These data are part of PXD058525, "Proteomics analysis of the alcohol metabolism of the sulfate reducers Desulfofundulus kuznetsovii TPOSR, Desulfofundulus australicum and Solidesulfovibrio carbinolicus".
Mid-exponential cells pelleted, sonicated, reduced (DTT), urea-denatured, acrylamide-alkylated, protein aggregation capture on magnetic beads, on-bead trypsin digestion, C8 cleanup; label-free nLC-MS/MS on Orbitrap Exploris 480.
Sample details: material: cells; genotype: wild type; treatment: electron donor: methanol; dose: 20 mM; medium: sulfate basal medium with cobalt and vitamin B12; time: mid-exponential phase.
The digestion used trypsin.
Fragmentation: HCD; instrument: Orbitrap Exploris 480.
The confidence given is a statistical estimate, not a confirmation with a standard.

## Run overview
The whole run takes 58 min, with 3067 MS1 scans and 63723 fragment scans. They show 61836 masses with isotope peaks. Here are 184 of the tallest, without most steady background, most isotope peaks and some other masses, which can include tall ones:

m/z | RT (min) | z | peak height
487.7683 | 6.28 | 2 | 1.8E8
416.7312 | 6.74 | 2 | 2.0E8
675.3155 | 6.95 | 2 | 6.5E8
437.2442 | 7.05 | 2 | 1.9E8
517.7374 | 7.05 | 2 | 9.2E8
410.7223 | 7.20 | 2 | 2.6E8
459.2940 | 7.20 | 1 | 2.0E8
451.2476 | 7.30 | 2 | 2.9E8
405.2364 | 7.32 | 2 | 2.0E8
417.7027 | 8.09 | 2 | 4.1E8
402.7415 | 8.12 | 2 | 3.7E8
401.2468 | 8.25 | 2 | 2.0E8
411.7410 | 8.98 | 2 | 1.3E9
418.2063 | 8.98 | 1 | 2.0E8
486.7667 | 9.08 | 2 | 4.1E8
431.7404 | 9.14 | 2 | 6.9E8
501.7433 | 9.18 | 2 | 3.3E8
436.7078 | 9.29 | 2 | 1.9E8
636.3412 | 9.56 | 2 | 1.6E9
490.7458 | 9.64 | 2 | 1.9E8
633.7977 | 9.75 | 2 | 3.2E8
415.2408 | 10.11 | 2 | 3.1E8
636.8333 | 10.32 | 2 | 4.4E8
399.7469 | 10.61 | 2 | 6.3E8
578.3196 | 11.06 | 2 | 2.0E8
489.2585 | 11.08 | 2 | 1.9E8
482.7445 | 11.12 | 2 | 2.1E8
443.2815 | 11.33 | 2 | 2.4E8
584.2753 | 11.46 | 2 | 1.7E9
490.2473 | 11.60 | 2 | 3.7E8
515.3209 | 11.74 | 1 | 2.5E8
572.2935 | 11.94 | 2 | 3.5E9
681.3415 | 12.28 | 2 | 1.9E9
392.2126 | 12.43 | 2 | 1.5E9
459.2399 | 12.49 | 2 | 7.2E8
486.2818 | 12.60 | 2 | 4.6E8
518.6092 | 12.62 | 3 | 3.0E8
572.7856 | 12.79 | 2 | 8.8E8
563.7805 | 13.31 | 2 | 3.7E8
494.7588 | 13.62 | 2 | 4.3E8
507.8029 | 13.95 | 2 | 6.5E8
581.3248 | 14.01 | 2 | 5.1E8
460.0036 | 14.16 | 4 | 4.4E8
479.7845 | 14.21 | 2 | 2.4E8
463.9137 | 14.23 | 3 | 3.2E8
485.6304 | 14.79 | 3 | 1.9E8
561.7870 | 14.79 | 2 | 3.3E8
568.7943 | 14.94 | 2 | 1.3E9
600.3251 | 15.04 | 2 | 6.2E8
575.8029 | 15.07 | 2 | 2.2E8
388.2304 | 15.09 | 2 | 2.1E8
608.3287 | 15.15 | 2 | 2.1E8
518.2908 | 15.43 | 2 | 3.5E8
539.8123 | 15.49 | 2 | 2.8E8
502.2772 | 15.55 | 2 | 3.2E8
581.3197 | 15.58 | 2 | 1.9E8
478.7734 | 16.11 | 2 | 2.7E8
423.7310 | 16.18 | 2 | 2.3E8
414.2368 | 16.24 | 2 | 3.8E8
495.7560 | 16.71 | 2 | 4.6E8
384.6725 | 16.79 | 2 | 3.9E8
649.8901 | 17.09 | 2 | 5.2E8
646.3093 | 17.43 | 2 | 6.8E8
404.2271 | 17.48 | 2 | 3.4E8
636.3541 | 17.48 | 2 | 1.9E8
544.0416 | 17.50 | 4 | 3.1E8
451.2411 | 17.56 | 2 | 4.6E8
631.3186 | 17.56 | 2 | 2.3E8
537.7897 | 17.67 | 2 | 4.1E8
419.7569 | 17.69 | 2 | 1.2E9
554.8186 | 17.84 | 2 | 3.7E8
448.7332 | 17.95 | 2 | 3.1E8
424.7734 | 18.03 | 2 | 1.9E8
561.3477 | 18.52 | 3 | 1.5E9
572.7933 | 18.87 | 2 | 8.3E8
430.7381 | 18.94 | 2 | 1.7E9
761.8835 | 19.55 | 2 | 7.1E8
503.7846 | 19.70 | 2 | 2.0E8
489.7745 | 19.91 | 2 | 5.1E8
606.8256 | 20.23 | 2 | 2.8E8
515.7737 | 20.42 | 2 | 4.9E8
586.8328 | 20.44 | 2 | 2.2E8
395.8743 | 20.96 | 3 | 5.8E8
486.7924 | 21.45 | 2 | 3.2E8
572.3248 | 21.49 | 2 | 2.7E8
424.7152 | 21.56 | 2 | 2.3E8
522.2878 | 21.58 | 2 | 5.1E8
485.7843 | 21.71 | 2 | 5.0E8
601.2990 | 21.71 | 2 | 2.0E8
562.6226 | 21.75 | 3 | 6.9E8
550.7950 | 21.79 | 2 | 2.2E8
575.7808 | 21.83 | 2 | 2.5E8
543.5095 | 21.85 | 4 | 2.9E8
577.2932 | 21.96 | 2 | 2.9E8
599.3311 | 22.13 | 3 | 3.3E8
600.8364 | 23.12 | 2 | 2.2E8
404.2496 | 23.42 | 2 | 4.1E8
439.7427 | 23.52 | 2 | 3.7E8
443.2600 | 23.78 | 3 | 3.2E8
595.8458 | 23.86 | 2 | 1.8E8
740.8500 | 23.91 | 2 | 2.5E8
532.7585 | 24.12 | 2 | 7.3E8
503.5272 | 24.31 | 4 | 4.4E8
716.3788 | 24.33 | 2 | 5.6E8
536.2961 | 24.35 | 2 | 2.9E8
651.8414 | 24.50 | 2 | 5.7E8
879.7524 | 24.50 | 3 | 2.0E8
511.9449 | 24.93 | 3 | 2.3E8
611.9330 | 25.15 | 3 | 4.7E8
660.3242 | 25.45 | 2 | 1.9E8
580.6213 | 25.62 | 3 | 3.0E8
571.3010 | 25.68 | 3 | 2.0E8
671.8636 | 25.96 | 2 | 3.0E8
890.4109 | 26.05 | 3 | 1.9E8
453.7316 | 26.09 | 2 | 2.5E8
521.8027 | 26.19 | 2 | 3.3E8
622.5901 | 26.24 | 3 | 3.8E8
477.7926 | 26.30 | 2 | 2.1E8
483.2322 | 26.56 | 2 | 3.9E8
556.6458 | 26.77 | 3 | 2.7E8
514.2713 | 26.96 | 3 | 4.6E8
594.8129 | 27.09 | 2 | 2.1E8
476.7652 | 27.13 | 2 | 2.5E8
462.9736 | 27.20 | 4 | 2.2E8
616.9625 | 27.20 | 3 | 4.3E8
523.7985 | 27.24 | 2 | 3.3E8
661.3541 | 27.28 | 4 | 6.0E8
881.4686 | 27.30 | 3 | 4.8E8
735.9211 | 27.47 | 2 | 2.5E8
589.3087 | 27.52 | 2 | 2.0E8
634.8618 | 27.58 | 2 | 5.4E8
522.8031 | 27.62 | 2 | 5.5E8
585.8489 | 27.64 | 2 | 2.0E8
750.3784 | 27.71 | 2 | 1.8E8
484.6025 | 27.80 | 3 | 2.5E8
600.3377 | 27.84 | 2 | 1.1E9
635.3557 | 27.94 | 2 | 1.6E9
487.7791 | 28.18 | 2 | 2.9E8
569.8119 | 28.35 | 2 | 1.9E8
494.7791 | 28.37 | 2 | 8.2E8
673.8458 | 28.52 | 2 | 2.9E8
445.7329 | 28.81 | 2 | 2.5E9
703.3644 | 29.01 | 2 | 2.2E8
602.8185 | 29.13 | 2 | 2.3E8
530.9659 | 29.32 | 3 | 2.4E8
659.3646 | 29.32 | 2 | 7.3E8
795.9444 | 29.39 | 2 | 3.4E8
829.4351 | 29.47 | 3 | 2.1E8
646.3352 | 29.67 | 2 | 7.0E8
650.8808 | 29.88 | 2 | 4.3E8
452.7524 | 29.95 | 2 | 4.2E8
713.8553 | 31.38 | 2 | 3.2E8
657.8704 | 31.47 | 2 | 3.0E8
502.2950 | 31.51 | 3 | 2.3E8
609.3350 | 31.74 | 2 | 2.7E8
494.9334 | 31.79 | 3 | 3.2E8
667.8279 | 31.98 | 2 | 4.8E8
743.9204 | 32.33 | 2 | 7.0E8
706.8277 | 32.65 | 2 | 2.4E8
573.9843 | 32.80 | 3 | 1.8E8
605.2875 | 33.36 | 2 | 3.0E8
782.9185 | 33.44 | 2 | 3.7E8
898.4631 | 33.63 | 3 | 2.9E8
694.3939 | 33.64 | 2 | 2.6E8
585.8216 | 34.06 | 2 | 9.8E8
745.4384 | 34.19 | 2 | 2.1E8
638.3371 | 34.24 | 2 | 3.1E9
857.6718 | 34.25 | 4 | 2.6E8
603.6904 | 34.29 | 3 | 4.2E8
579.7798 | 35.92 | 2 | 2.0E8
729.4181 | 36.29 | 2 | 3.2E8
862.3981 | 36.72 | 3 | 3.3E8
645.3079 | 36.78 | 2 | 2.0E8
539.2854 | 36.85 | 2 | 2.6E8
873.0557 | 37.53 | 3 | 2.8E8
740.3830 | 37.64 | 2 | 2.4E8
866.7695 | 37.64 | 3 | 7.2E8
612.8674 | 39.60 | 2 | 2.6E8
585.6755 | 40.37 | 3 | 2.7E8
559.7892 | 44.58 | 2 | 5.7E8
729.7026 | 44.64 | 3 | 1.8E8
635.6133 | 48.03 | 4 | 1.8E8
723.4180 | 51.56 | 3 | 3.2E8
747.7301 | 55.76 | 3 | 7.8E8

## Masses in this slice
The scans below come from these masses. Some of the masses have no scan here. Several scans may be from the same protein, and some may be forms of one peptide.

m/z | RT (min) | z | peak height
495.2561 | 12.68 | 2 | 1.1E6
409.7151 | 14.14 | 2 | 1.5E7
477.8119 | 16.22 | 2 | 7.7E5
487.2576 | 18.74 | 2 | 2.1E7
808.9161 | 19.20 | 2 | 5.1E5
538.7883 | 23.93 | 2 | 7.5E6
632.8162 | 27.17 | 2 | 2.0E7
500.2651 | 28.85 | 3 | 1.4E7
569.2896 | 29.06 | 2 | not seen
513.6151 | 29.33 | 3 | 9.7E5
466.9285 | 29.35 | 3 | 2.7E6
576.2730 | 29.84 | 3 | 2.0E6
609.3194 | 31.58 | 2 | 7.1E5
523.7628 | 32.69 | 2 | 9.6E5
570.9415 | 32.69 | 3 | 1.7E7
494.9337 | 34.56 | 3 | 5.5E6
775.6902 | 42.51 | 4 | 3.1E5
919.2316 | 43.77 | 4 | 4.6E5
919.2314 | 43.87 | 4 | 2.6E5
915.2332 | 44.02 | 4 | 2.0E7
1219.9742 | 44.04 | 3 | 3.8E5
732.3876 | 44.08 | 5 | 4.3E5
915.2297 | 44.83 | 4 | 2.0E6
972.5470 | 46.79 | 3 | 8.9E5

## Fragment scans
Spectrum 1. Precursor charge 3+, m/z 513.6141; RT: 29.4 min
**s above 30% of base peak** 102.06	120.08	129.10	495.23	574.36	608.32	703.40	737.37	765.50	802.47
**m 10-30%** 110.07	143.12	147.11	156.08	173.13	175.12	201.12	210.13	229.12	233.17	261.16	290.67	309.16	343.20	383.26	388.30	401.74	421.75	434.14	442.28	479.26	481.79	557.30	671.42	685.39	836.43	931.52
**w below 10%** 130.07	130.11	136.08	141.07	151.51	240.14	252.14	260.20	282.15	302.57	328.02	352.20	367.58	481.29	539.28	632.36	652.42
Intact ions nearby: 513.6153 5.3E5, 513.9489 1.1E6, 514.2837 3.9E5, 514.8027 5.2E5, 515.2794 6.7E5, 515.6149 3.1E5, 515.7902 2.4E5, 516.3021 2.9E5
Identified fragments: 102.06 [imm(E)], 129.10 [y1-H2O+], 141.07 [b2+], 147.11 [y1+], 201.12 [internal-EV-CO], 210.13 [a3+], 229.12 [internal-EV], 252.14 [internal-T(-h2o)PA], 260.20 [y2+], 309.16 [b4+], 343.20 [y6-H2O++], 352.20 [y6++], 388.30 [y3+], 401.74 [y7++], 574.36 [y5+], 608.32 [b6+], 685.39 [y6-H2O+], 703.40 [y6+], 737.37 [b7+], 802.47 [y7+], 836.43 [b8+], 931.52 [y8+]
Putative peptide: GT(-h2o)PAWLEVEGEKLK
Posterior probability: 85%

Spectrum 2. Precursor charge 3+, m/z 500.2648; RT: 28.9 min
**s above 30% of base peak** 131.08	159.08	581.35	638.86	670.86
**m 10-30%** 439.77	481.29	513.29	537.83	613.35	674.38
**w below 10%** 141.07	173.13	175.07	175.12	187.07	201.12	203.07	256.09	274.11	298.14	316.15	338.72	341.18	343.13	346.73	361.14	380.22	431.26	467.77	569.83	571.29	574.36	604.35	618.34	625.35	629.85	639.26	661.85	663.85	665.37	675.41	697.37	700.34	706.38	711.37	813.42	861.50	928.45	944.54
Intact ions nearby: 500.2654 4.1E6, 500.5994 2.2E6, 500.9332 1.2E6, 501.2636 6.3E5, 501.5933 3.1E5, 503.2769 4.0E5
Identified fragments: 131.08 [a2+], 141.07 [b2-H2O+], 159.08 [b2+], 173.13 [internal-SI-CO], 175.07 [internal-DS-CO], 175.12 [y1+], 187.07 [internal-AD], 201.12 [internal-SI], 203.07 [internal-DS], 256.09 [b3-H2O+], 274.11 [b3+], 298.14 [internal-DSI-H2O], 316.15 [internal-DSI], 343.13 [b4-H2O+], 346.73 [y5++], 361.14 [b4+], 431.26 [y6-NH3++], 439.77 [y6++], 481.29 [y7-CH4SO++], 513.29 [y7++], 537.83 [y8-CH4SO++], 569.83 [y8++], 581.35 [y9-CH4SO++], 613.35 [y9++], 638.86 [y10-CH4SO++], 661.85 [y10-H2O++], 670.86 [y10++], 674.38 [y11-CH4SO++], 697.37 [y11-H2O++], 706.38 [y11++], 861.50 [y6-NH3+]
Putative peptide: SADSIM(ox)WTVK(me3)FR
Posterior probability: 85%

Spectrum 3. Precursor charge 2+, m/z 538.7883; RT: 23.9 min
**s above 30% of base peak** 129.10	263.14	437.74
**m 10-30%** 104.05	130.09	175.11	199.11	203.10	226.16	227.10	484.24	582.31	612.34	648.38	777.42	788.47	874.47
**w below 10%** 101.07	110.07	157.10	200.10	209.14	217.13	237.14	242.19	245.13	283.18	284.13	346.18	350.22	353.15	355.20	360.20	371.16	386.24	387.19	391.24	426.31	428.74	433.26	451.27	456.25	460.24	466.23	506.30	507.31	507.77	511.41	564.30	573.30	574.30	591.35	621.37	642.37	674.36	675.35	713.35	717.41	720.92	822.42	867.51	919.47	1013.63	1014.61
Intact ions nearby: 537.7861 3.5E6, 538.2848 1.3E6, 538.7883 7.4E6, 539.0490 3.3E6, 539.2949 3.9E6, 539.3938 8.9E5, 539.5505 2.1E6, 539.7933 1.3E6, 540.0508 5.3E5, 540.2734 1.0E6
Identified fragments: 175.11 [a2+], 203.10 [b2+], 245.13 [y2-H2O+], 263.14 [y2+], 284.13 [internal-PEG], 371.16 [internal-PEGS], 386.24 [internal-GSIK], 387.19 [internal-EGSI], 391.24 [y3+], 428.74 [y8-H2O++], 437.74 [y8++], 456.25 [b9++], 484.24 [internal-PEGSI], 591.35 [y5+], 612.34 [internal-PEGSIK], 648.38 [y6+], 777.42 [y7+], 874.47 [y8+]
Putative peptide: TTPEGSIKPF
Posterior probability: 99%

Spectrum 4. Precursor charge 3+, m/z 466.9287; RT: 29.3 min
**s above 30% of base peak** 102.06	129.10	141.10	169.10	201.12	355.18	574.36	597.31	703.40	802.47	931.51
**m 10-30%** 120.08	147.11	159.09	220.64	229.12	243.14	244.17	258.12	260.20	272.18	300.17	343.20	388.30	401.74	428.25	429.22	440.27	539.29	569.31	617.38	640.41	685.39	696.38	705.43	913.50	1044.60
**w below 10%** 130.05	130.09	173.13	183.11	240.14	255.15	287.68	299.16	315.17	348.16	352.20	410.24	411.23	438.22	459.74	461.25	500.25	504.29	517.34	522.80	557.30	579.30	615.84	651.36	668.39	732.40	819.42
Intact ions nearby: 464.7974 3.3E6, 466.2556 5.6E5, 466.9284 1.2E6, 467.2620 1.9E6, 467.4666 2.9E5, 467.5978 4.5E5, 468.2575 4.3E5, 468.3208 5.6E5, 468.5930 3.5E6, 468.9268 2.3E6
Compared with scan 1, this peptide measures about 140.06 Da lighter. The two peak together, so the shorter may have broken off the longer in the ion source. Shared peaks include scan 1's y2+, y3+, y5+, y6+, y6++, y7+, y7++ and y8+. Shifted by that mass: that scan's b4+ to 169.10 (b2+ here), b7+ to 597.31 (b5+ here), b8+ to 696.38 (b6+ here).
Identified fragments: 102.06 [imm(E)], 129.10 [y1-H2O+], 130.09 [y1-NH3+], 141.10 [a2+], 147.11 [y1+], 159.09 [imm(W)], 169.10 [b2+], 201.12 [internal-EV-CO], 229.12 [internal-EV], 243.14 [internal-LE], 258.12 [internal-AW], 260.20 [y2+], 272.18 [internal-WL-CO], 287.68 [y5++], 300.17 [internal-WL], 315.17 [internal-GEK], 343.20 [y6-H2O++], 352.20 [y6++], 355.18 [b3+], 388.30 [y3+], 401.74 [y7++], 428.25 [internal-GEKL], 429.22 [internal-WLE], 461.25 [precursor-NH3+++], 500.25 [internal-AWLE], 517.34 [y4+], 522.80 [y9++], 569.31 [a5+], 574.36 [y5+], 579.30 [b5-H2O+], 597.31 [b5+], 615.84 [y10++], 651.36 [y11++], 668.39 [a6+], 685.39 [y6-H2O+], 696.38 [b6+], 703.40 [y6+], 802.47 [y7+], 913.50 [y8-H2O+], 931.51 [y8+], 1044.60 [y9+]
Putative peptide: PAWLEVEGEKLK
Posterior probability: 99%

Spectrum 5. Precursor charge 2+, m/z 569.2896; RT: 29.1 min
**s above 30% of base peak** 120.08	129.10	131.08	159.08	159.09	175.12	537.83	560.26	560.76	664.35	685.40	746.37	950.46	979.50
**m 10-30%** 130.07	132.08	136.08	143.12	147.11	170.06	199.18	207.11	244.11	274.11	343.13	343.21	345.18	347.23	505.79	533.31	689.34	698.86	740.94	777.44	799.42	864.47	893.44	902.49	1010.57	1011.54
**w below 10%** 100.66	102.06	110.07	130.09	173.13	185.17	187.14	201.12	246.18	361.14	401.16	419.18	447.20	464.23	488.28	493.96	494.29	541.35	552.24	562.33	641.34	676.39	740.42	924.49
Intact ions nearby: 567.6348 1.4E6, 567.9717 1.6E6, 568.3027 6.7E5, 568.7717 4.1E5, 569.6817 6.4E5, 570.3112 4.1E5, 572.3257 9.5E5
Against scan 2, this peptide measures about 361.21 Da lighter. Shared peaks include that scan's b2+, b3+ and b4+.
Identified fragments: 129.10 [y1-H2O+], 130.09 [y1-NH3+], 131.08 [a2+], 147.11 [y1+], 159.08 [b2+], 159.09 [imm(W)], 246.18 [y2+], 274.11 [b3+], 343.13 [b4-H2O+], 347.23 [y3+], 361.14 [b4+], 419.18 [internal-MWT], 533.31 [y4+], 664.35 [y5+], 777.44 [y6+], 864.47 [y7+], 979.50 [y8+]
Putative peptide: SADSIMWTVK
Posterior probability: 99%

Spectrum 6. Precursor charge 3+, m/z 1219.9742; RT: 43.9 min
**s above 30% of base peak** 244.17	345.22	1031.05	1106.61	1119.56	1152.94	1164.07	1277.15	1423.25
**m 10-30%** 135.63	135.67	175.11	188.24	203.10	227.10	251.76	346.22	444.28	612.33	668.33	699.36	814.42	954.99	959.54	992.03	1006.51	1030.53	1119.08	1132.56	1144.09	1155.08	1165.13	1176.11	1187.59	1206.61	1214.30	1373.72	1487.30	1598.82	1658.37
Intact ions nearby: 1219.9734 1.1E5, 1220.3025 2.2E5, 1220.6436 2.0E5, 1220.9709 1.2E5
Identified fragments: 175.11 [a2+], 203.10 [b2+], 244.17 [y2+], 345.22 [y3+], 444.28 [y4+], 612.33 [internal-PEGSIK], 668.33 [b7-H2O+], 814.42 [b8+], 959.54 [y9+], 1030.53 [y19++], 1106.61 [y10+], 1187.59 [b11+], 1214.30 [precursor-NH3+++], 1598.82 [b15+]
Putative peptide: TTPEGSIKPFEGKPEPGDLESELLFTETALVTPK
Posterior probability: 90%

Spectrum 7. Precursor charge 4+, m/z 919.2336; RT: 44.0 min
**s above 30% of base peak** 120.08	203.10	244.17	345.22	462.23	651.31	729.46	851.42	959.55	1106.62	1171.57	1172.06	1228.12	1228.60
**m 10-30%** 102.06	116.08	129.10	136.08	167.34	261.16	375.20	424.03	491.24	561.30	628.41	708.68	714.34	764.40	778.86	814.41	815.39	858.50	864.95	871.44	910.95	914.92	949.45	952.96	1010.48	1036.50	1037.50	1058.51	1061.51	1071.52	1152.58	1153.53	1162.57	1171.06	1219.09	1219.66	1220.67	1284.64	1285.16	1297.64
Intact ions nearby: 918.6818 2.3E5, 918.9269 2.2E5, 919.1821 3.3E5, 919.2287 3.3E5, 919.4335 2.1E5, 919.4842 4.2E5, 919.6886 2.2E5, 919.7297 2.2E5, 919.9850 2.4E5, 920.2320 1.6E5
Identified fragments: 102.06 [imm(E)], 120.08 [imm(F)], 129.10 [y1-H2O+], 203.10 [b2+], 244.17 [y2+], 345.22 [y3+], 628.41 [y6+], 729.46 [y7+], 858.50 [y8+], 959.55 [y9+], 1106.62 [y10+], 1162.57 [b22-H2O++], 1171.57 [b22++], 1172.06 [b22++ isotope], 1219.09 [b23-H2O++], 1228.12 [b23++], 1284.64 [b24++]
Putative peptide: TTPEGSIKPFEGKPEP(ox)GDLESELLFTETALVTPK
Posterior probability: 30%

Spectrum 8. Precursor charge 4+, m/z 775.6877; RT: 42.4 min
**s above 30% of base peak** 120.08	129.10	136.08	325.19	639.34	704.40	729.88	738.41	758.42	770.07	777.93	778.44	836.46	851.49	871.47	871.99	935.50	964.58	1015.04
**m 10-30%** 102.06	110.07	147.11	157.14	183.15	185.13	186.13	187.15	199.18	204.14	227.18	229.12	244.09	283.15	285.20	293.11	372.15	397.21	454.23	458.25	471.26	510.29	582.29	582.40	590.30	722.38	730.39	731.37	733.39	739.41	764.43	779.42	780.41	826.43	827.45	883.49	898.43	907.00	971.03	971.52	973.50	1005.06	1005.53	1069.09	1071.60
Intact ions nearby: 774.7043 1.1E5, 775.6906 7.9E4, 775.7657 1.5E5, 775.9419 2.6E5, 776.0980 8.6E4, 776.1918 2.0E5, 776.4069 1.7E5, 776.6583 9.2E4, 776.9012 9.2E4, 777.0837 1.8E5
Identified fragments: 102.06 [imm(E)], 120.08 [imm(F)], 129.10 [y1-H2O+], 136.08 [imm(Y)], 147.11 [y1+], 186.13 [b2+], 285.20 [b3+], 325.19 [internal-PIN], 372.15 [internal-NEQ], 397.21 [y3+], 454.23 [internal-PINE], 510.29 [y4+], 582.29 [internal-PINEQ], 582.40 [b6+], 639.34 [y5+], 704.40 [b13++], 738.41 [y6+], 764.43 [y13-H2O++], 777.93 [b14++], 851.49 [y7+], 964.58 [y8+]
Putative peptide: GKVIALPTREDVQFPINEQLIVELYSK
Posterior probability: 90%

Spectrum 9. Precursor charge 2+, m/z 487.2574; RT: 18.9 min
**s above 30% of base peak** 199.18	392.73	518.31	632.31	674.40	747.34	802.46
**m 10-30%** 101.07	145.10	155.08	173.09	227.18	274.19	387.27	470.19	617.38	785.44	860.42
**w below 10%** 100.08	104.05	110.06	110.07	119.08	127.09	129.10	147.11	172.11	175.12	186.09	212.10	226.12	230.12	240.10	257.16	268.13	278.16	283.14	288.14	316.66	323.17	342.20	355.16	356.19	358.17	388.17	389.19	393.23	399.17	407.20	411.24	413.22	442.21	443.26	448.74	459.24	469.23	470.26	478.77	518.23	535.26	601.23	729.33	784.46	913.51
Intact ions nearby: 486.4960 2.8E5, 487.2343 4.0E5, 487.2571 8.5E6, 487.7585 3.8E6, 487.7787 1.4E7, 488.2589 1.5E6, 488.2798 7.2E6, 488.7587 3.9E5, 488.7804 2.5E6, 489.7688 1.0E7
Identified fragments: 101.07 [imm(Q)], 104.05 [imm(M)], 129.10 [y1-H2O+], 147.11 [y1+], 199.18 [a2+], 227.18 [b2+], 268.13 [y4++], 278.16 [y2+], 316.66 [y5++], 342.20 [b3+], 355.16 [internal-PQE], 389.19 [y3-H2O+], 407.20 [y3+], 470.19 [internal-DPQE], 518.23 [y4-NH3+], 535.26 [y4+], 632.31 [y5+], 729.33 [y6-H2O+], 747.34 [y6+], 860.42 [y7+]
Putative peptide: ILDPQEMK
Posterior probability: 99%

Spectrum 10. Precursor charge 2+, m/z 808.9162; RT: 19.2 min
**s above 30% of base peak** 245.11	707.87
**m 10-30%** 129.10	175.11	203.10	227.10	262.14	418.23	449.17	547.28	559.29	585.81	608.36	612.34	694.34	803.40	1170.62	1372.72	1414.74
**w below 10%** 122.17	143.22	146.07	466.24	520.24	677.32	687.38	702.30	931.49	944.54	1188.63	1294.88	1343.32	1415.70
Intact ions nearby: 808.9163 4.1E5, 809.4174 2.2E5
Relative to scan 3, this peptide measures about 540.26 Da heavier. The peaks in common include that scan's b2+. Shifted by that mass, divided by the ion's charge: that scan's y2+ to 803.40 (y7+ here), y3+ to 931.49 (y8+ here), y6+ to 1188.63 (y11+ here), y8+ to 1414.74 (y13+ here), y8++ to 707.87 (y13++ here).
Identified fragments: 175.11 [a2+], 203.10 [b2+], 227.10 [y2-H2O+], 245.11 [y2+], 559.29 [internal-PFEGK], 585.81 [y11-H2O++], 612.34 [internal-PEGSIK], 707.87 [y13++], 803.40 [y7+], 931.49 [y8+], 1170.62 [y11-H2O+], 1188.63 [y11+], 1372.72 [b13+], 1414.74 [y13+]
Putative peptide: TTPEGSIKPFEGKPE
Posterior probability: 90%

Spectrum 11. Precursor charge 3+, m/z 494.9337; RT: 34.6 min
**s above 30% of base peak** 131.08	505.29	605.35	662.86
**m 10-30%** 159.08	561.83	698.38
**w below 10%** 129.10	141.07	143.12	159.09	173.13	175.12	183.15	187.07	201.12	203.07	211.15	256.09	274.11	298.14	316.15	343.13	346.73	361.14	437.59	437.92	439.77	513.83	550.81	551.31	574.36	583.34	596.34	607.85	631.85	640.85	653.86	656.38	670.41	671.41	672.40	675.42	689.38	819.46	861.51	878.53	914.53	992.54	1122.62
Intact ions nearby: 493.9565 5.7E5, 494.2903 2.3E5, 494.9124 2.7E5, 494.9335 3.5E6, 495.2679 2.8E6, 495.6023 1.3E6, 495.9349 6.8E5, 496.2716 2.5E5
Against scan 2, the neutral mass is about 15.99 Da lighter. Shared peaks include that scan's b2+, b3+, b4+, y1+, y5++ and y6++. Shifted by that mass, divided by the ion's charge: scan 2's y7++ to 505.29, y8++ to 561.83, y9++ to 605.35, y10++ to 662.86, y11++ to 698.38.
Identified fragments: 131.08 [a2+], 141.07 [b2-H2O+], 159.08 [b2+], 159.09 [imm(W)], 173.13 [internal-SI-CO], 175.12 [y1+], 187.07 [internal-AD], 201.12 [internal-SI], 203.07 [internal-DS], 256.09 [b3-H2O+], 274.11 [b3+], 298.14 [internal-DSI-H2O], 316.15 [internal-DSI], 343.13 [b4-H2O+], 346.73 [y5++], 361.14 [b4+], 439.77 [y6++], 505.29 [y7++], 561.83 [y8++], 596.34 [y9-H2O++], 605.35 [y9++], 653.86 [y10-H2O++], 662.86 [y10++], 675.42 [y5-NH3+], 689.38 [y11-H2O++], 698.38 [y11++], 861.51 [y6-NH3+], 878.53 [y6+], 992.54 [y7-NH3+]
Putative peptide: SADSIMWTVK(me3)FR
Posterior probability: 85%

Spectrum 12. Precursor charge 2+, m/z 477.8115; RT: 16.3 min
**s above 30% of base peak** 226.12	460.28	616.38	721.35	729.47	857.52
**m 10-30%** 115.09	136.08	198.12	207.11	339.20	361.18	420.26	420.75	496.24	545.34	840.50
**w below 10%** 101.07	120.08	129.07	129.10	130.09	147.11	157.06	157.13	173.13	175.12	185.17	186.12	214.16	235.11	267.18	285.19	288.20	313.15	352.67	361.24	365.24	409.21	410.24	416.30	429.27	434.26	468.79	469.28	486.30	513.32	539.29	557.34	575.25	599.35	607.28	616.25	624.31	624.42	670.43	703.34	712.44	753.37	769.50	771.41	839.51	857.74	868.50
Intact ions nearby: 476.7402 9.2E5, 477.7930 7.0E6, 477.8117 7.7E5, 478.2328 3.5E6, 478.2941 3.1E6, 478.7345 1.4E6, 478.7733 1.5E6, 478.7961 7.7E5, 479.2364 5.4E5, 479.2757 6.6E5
Identified fragments: 175.12 [y1+], 186.12 [b2+], 267.18 [b3-H2O+], 285.19 [b3+], 469.28 [y4-NH3+], 486.30 [y4+], 557.34 [y5+], 670.43 [y6+], 769.50 [y7+]
Putative peptide: GKVIALPTR
Posterior probability: 90%
Probable co-eluting peptide: AYPQSFDK (2+), giving 147.11 [y1+], 235.11 [b2+], 409.21 [y3+], 496.24 [y4+], 624.31 [y5+], 721.35 [y6+]

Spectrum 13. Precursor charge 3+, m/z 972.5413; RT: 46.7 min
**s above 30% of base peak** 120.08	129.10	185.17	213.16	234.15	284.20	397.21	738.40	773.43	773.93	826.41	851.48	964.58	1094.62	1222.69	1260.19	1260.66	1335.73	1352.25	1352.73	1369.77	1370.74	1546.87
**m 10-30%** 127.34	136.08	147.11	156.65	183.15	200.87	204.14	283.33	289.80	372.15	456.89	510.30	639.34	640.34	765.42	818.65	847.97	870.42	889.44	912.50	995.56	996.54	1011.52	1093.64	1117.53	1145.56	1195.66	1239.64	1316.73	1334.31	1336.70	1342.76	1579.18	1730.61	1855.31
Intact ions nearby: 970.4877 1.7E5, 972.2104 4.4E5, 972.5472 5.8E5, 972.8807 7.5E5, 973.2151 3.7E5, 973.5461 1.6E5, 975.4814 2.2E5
Against scan 8, this peptide measures about 184.12 Da lighter. Recurring here: scan 8's y1+, y3+, y4+, y5+, y6+, y7+ and y8+.
Identified fragments: 120.08 [imm(F)], 129.10 [y1-H2O+], 136.08 [imm(Y)], 147.11 [y1+], 185.17 [a2+], 213.16 [b2+], 234.15 [y2+], 284.20 [b3+], 397.21 [y3+], 510.30 [y4+], 639.34 [y5+], 738.40 [y6+], 765.42 [y13-NH3++], 773.93 [y13++], 847.97 [b15++], 851.48 [y7+], 912.50 [b16++], 964.58 [y8+], 995.56 [b9+], 1094.62 [b10+], 1222.69 [b11+], 1260.19 [b22++], 1316.73 [y22++], 1336.70 [y11+], 1352.25 [y23++], 1352.73 [b12-NH3+], 1369.77 [b12+], 1546.87 [y13+]
Putative peptide: VIALPTREDVQFPIN(deam)EQLIVELYSK
Posterior probability: 65%
Other contenders: VIALPTREDVQFPINEQLIVELYSK as its M+1 isotope, probability 20%; VIALPTREDVQFPINEQ(deam)LIVELYSK, probability 5%

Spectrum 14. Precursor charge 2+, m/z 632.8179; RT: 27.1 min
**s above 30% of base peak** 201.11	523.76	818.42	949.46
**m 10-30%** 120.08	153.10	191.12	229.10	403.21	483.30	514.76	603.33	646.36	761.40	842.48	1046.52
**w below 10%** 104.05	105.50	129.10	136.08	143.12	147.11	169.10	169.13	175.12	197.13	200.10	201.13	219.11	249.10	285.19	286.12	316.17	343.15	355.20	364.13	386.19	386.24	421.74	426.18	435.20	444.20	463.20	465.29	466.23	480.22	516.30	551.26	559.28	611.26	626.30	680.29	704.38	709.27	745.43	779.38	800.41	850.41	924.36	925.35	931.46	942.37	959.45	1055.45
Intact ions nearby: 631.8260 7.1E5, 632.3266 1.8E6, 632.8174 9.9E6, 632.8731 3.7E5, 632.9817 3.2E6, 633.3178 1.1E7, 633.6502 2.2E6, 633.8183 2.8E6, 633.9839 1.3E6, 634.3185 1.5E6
Identified fragments: 104.05 [imm(M)], 120.08 [imm(F)], 169.10 [internal-AP], 175.12 [y1+], 191.12 [a2+], 201.11 [internal-PM-CO], 219.11 [b2+], 229.10 [internal-PM], 286.12 [internal-PMG], 316.17 [b3+], 343.15 [internal-PMGG], 386.19 [y3-NH3+], 403.21 [y3+], 444.20 [internal-PMGGT], 466.23 [y9-H2O++], 514.76 [y10-H2O++], 516.30 [y4+], 523.76 [y10++], 559.28 [y11++], 603.33 [y5+], 704.38 [y6+], 761.40 [y7+], 800.41 [y8-H2O+], 818.42 [y8+], 931.46 [y9-H2O+], 949.46 [y9+], 1046.52 [y10+]
Putative peptide: FAPMGGTSIPMR
Posterior probability: 99%

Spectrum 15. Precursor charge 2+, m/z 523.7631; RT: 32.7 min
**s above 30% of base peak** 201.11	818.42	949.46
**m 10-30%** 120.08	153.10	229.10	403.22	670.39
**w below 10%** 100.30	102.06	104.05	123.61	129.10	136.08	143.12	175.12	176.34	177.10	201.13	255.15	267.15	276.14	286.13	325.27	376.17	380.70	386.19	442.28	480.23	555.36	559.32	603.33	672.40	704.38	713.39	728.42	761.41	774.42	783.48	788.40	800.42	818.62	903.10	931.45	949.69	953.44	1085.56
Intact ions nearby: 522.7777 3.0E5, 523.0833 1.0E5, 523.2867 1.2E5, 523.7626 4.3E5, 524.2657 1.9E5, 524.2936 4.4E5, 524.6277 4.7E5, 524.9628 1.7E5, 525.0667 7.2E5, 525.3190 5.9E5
Relative to scan 14, the neutral mass is about 218.11 Da lighter. Shared peaks include that scan's y1+, y3+, y5+, y6+, y7+, y8+ and y9+.
Identified fragments: 104.05 [imm(M)], 175.12 [y1+], 201.11 [a2+], 201.13 [internal-SI], 229.10 [b2+], 286.13 [b3+], 386.19 [y3-NH3+], 403.22 [y3+], 603.33 [y5+], 704.38 [y6+], 761.41 [y7+], 800.42 [y8-H2O+], 818.42 [y8+], 931.45 [y9-H2O+], 949.46 [y9+]
Putative peptide: PMGGTSIPMR
Posterior probability: 99%

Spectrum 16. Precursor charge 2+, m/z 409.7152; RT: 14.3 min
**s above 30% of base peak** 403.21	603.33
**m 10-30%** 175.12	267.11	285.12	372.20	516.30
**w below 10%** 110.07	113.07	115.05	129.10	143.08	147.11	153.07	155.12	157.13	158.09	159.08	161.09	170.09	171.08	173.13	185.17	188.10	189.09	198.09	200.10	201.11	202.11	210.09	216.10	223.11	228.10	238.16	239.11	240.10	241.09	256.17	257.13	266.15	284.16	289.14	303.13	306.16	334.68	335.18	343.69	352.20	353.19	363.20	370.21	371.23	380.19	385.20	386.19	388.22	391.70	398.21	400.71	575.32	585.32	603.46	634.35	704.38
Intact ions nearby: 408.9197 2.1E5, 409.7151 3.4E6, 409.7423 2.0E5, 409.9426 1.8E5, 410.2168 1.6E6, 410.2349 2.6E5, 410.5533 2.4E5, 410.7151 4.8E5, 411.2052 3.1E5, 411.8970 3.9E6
Compared with scan 15, this peptide measures about 228.10 Da lighter. Recurring here: that scan's y1+, y3+, y5+ and y6+.
Identified fragments: 115.05 [b2+], 158.09 [y1-NH3+], 159.08 [internal-GT], 161.09 [internal-TS-CO], 171.08 [internal-TS-H2O], 175.12 [y1+], 188.10 [a3+], 189.09 [internal-TS], 198.09 [b3-H2O+], 216.10 [b3+], 285.12 [b4-H2O+], 289.14 [y2-NH3+], 303.13 [b4+], 306.16 [y2+], 343.69 [y6-H2O++], 372.20 [y7-H2O++], 385.20 [y3-H2O+], 386.19 [y3-NH3+], 398.21 [b5-H2O+], 400.71 [precursor-H2O++], 403.21 [y3+], 516.30 [y4+], 585.32 [y5-H2O+], 603.33 [y5+], 704.38 [y6+]
Putative peptide: GGTSIPMR
Posterior probability: 99%

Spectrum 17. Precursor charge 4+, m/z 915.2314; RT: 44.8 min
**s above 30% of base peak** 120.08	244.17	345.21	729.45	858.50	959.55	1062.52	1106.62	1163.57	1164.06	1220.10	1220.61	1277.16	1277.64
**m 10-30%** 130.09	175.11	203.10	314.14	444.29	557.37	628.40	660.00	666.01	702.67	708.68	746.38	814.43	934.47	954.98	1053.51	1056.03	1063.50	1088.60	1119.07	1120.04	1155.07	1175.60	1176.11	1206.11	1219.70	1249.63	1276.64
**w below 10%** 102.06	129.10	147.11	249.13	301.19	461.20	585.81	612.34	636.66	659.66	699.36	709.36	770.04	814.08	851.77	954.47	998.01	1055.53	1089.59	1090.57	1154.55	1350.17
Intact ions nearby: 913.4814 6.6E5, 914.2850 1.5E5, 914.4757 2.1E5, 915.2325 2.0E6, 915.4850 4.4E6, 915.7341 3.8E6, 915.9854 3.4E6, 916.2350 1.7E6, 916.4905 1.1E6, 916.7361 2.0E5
The same neutral mass as scan 6, at another charge. The peaks in common include that scan's b2+, b8+, y2+, y3+, y4+, y9+ and y10+.
Identified fragments: 102.06 [imm(E)], 120.08 [imm(F)], 129.10 [y1-H2O+], 130.09 [y1-NH3+], 147.11 [y1+], 175.11 [a2+], 203.10 [b2+], 244.17 [y2+], 249.13 [internal-FT], 345.21 [y3+], 444.29 [y4+], 557.37 [y5+], 612.34 [internal-PEGSIK], 628.40 [y6+], 729.45 [y7+], 814.43 [b8+], 858.50 [y8+], 959.55 [y9+], 1055.53 [b20++], 1056.03 [b20++ isotope], 1088.60 [y10-H2O+], 1089.59 [y10-NH3+], 1106.62 [y10+], 1154.55 [b22-H2O++], 1163.57 [b22++], 1219.70 [y11+], 1220.10 [b23++], 1220.61 [b23++ isotope], 1276.64 [b24++], 1350.17 [b25++]
Putative peptide: TTPEGSIKPFEGKPEPGDLESELLFTETALVTPK
Posterior probability: 90%

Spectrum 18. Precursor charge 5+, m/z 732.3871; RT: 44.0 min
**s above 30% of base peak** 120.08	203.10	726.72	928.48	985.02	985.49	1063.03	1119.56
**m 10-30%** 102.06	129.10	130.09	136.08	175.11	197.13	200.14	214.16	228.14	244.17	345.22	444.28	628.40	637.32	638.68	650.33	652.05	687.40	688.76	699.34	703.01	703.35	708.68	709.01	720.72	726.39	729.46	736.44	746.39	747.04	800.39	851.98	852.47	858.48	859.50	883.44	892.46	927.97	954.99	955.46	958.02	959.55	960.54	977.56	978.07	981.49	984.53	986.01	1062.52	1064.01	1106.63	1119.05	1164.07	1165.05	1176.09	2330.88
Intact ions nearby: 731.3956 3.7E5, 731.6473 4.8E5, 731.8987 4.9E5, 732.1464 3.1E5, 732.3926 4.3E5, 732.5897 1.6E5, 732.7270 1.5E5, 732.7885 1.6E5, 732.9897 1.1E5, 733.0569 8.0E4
Same neutral mass as scan 6, at another charge and at about the same time. The peaks in common include that scan's b2+, y2+, y3+, y4+, y9+ and y10+.
Identified fragments: 102.06 [imm(E)], 120.08 [imm(F)], 129.10 [y1-H2O+], 130.09 [y1-NH3+], 175.11 [a2+], 203.10 [b2+], 244.17 [y2+], 345.22 [y3+], 444.28 [y4+], 628.40 [y6+], 726.39 [b14-H2O++], 729.46 [y7+], 959.55 [y9+], 1106.63 [y10+]
Putative peptide: TTPEGSIKPFEGKPEPGDLESELLFTETALVTPK
Posterior probability: 90%

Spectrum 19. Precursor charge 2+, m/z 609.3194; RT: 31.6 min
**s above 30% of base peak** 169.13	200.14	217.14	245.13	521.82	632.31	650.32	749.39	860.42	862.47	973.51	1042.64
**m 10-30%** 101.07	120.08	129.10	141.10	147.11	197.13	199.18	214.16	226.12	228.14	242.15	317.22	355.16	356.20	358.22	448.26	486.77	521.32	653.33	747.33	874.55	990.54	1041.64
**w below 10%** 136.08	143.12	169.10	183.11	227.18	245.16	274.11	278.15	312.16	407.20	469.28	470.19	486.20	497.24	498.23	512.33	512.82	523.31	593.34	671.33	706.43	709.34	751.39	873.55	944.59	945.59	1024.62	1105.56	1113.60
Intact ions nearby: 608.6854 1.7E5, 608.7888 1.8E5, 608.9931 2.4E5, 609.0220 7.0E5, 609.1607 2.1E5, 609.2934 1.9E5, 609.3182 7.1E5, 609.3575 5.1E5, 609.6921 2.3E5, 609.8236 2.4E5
Compared with scan 9, this peptide measures about 244.12 Da heavier. Recurring here: that scan's y1+, y2+, y3+, y5+ and y7+.
Identified fragments: 101.07 [imm(Q)], 129.10 [y1-H2O+], 147.11 [y1+], 217.14 [a2+], 245.13 [b2+], 278.15 [y2+], 355.16 [internal-PQE], 358.22 [b3+], 407.20 [y3+], 470.19 [internal-DPQE], 486.20 [internal-PQEM], 632.31 [y5+], 860.42 [y7+], 973.51 [y8+]
Putative peptide: LMILDPQEMK
Posterior probability: 99%

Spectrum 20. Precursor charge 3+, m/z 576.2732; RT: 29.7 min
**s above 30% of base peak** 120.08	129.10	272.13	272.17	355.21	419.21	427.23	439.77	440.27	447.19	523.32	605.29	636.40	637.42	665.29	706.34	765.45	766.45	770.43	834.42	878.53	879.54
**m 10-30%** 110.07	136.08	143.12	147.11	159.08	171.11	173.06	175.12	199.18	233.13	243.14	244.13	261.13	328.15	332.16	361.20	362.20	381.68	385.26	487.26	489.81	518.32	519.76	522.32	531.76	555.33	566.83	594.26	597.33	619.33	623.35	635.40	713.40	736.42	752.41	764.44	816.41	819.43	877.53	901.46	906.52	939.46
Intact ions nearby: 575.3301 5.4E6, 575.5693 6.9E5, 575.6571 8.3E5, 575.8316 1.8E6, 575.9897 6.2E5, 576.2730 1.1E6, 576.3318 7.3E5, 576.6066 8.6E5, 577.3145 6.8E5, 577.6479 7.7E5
Identified fragments: 120.08 [imm(F)], 136.08 [imm(Y)], 175.12 [y1+], 233.13 [a2+], 261.13 [b2+], 332.16 [b3+], 355.21 [y3-CH4SO+], 419.21 [y3+], 447.19 [b4+], 531.76 [y10++], 555.33 [y5-CH4SO+], 594.26 [b5+], 619.33 [y5+], 665.29 [b6+], 713.40 [y7-CH4SO+], 816.41 [y8-H2O+], 834.42 [y8+], 901.46 [y9-CH4SO+]
Putative peptide: PYADFAPMGGTSIPM(ox)R
Posterior probability: 90%
Other contenders: PYADFAPMGGTSIP(ox)MR, probability 5%

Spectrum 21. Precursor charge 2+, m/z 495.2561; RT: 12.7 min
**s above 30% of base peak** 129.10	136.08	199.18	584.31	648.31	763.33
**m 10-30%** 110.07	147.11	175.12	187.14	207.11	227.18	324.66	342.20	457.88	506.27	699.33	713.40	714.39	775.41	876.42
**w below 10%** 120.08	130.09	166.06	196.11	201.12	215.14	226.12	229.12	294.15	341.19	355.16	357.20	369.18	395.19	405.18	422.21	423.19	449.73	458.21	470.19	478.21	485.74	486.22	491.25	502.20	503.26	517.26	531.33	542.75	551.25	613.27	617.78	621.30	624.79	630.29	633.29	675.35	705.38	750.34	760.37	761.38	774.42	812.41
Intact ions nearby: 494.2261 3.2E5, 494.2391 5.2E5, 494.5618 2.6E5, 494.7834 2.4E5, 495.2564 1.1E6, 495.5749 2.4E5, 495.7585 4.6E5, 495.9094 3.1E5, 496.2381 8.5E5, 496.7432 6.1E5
Relative to scan 9, the neutral mass is about 16.00 Da heavier. Recurring here: scan 9's b2+, b3+ and y1+. Moved by the same mass, divided by the ion's charge: scan 9's y2+ to 294.15, y3+ to 423.19, y4+ to 551.25, y5+ to 648.31, y5++ to 324.66.
Identified fragments: 129.10 [y1-H2O+], 130.09 [y1-NH3+], 147.11 [y1+], 199.18 [a2+], 227.18 [b2+], 294.15 [y2+], 324.66 [y5++], 342.20 [b3+], 355.16 [internal-PQE], 405.18 [y3-H2O+], 423.19 [y3+], 470.19 [internal-DPQE], 502.20 [internal-PQEM(ox)], 551.25 [y4+], 584.31 [y5-CH4SO+], 630.29 [y5-H2O+], 648.31 [y5+], 699.33 [y6-CH4SO+], 763.33 [y6+], 812.41 [y7-CH4SO+], 876.42 [y7+]
Putative peptide: ILDPQEM(ox)K
Posterior probability: 99%

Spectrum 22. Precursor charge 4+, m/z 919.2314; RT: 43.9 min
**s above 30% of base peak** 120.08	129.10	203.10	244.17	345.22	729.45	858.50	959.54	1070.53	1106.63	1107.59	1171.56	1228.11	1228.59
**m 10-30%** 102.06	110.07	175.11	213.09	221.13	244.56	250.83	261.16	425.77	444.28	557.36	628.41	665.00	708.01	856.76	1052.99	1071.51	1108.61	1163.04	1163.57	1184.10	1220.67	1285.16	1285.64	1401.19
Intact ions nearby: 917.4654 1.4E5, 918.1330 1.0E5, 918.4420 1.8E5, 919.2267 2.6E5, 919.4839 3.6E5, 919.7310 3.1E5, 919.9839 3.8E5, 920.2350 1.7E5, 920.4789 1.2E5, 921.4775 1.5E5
Identified fragments: 102.06 [imm(E)], 120.08 [imm(F)], 129.10 [y1-H2O+], 175.11 [a2+], 203.10 [b2+], 244.17 [y2+], 345.22 [y3+], 444.28 [y4+], 557.36 [y5+], 628.41 [y6+], 729.45 [y7+], 856.76 [b24+++], 858.50 [y8+], 959.54 [y9+], 1106.63 [y10+], 1163.04 [b22-NH3++], 1171.56 [b22++], 1228.11 [b23++]
Putative peptide: TTPEGSIKPFEGKPEP(ox)GDLESELLFTETALVTPK
Posterior probability: 30%

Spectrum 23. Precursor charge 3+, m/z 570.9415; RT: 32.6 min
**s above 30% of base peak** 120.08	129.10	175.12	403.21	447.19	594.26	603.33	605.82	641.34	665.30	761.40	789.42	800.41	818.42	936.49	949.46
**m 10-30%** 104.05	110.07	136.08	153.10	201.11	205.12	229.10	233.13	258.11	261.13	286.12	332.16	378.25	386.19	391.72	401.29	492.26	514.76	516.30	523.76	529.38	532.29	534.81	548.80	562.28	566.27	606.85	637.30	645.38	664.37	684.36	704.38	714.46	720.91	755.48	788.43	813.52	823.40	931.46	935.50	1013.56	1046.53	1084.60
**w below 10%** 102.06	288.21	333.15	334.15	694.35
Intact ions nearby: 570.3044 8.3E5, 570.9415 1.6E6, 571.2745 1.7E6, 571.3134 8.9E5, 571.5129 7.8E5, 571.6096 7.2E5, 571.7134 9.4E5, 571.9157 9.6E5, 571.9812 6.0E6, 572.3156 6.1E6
Compared with scan 20, this peptide measures about 16.00 Da lighter. Recurring here: that scan's b2+, b3+, b4+, b5+, b6+ and y1+. Moved by the same mass, divided by the ion's charge: that scan's y3+ to 403.21, y5+ to 603.33, y8+ to 818.42, y10++ to 523.76.
Identified fragments: 104.05 [imm(M)], 120.08 [imm(F)], 136.08 [imm(Y)], 175.12 [y1+], 201.11 [internal-PM-CO], 229.10 [internal-PM], 233.13 [a2+], 261.13 [b2+], 286.12 [internal-PMG], 332.16 [b3+], 386.19 [y3-NH3+], 403.21 [y3+], 447.19 [b4+], 514.76 [y10-H2O++], 516.30 [y4+], 523.76 [y10++], 566.27 [a5+], 594.26 [b5+], 603.33 [y5+], 637.30 [a6+], 665.30 [b6+], 704.38 [y6+], 761.40 [y7+], 800.41 [y8-H2O+], 818.42 [y8+], 931.46 [y9-H2O+], 949.46 [y9+], 1046.53 [y10+]
Putative peptide: PYADFAPMGGTSIPMR
Posterior probability: 99%

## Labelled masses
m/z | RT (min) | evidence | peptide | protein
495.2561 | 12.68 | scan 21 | ILDPQEM(ox)K | aprB
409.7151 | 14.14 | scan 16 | GGTSIPMR | aprB
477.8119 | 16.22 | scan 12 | GKVIALPTR | rpsD
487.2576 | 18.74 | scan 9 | ILDPQEMK | aprB
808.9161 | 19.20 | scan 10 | TTPEGSIKPFEGKPE | aprB
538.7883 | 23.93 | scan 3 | TTPEGSIKPF | aprB
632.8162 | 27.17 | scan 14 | FAPMGGTSIPMR | aprB
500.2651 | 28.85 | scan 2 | SADSIM(ox)WTVK(me3)FR | aprB
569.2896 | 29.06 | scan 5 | SADSIMWTVK | aprB
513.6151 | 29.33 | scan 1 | GT(-h2o)PAWLEVEGEKLK | rpsD
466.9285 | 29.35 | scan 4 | PAWLEVEGEKLK | rpsD
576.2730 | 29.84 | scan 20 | PYADFAPMGGTSIPM(ox)R (site uncertain) | aprB
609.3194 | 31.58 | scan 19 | LMILDPQEMK | aprB
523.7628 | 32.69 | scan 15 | PMGGTSIPMR | aprB
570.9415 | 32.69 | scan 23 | PYADFAPMGGTSIPMR | aprB
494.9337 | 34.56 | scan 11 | SADSIMWTVK(me3)FR | aprB
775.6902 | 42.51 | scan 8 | GKVIALPTREDVQFPINEQLIVELYSK | rpsD
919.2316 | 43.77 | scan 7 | TTPEGSIKPFEGKPEP(ox)GDLESELLFTETALVTPK (only a guess) | aprB, if the peptide is right
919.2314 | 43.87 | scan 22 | TTPEGSIKPFEGKPEP(ox)GDLESELLFTETALVTPK (only a guess) | aprB, if the peptide is right
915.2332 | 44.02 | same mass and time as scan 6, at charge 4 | TTPEGSIKPFEGKPEPGDLESELLFTETALVTPK | aprB
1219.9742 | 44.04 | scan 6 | TTPEGSIKPFEGKPEPGDLESELLFTETALVTPK | aprB
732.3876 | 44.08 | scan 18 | TTPEGSIKPFEGKPEPGDLESELLFTETALVTPK | aprB
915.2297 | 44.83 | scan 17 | TTPEGSIKPFEGKPEPGDLESELLFTETALVTPK | aprB
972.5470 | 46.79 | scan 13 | VIALPTREDVQFPIN(deam)EQLIVELYSK (modification uncertain) | rpsD

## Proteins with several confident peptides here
- Scans 1, 4, 8, 12 and 13: 5 peptides of Small ribosomal subunit protein uS4 (rpsD, A0A4P6HSP9, Solidesulfovibrio carbinolicus). These scans cover residues 168-208 of its 208 residues.
- Scans 2, 3, 5, 6, 9, 10, 11, 14, 15, 16, 17, 18, 19, 20, 21 and 23: 11 peptides of Adenylyl-sulfate reductase subunit beta (aprB, A0A4P6HNY9, Solidesulfovibrio carbinolicus). These scans cover residues 29-38, 66-93 and 106-139 of its 163 residues. Scans 7 and 22 may belong here too.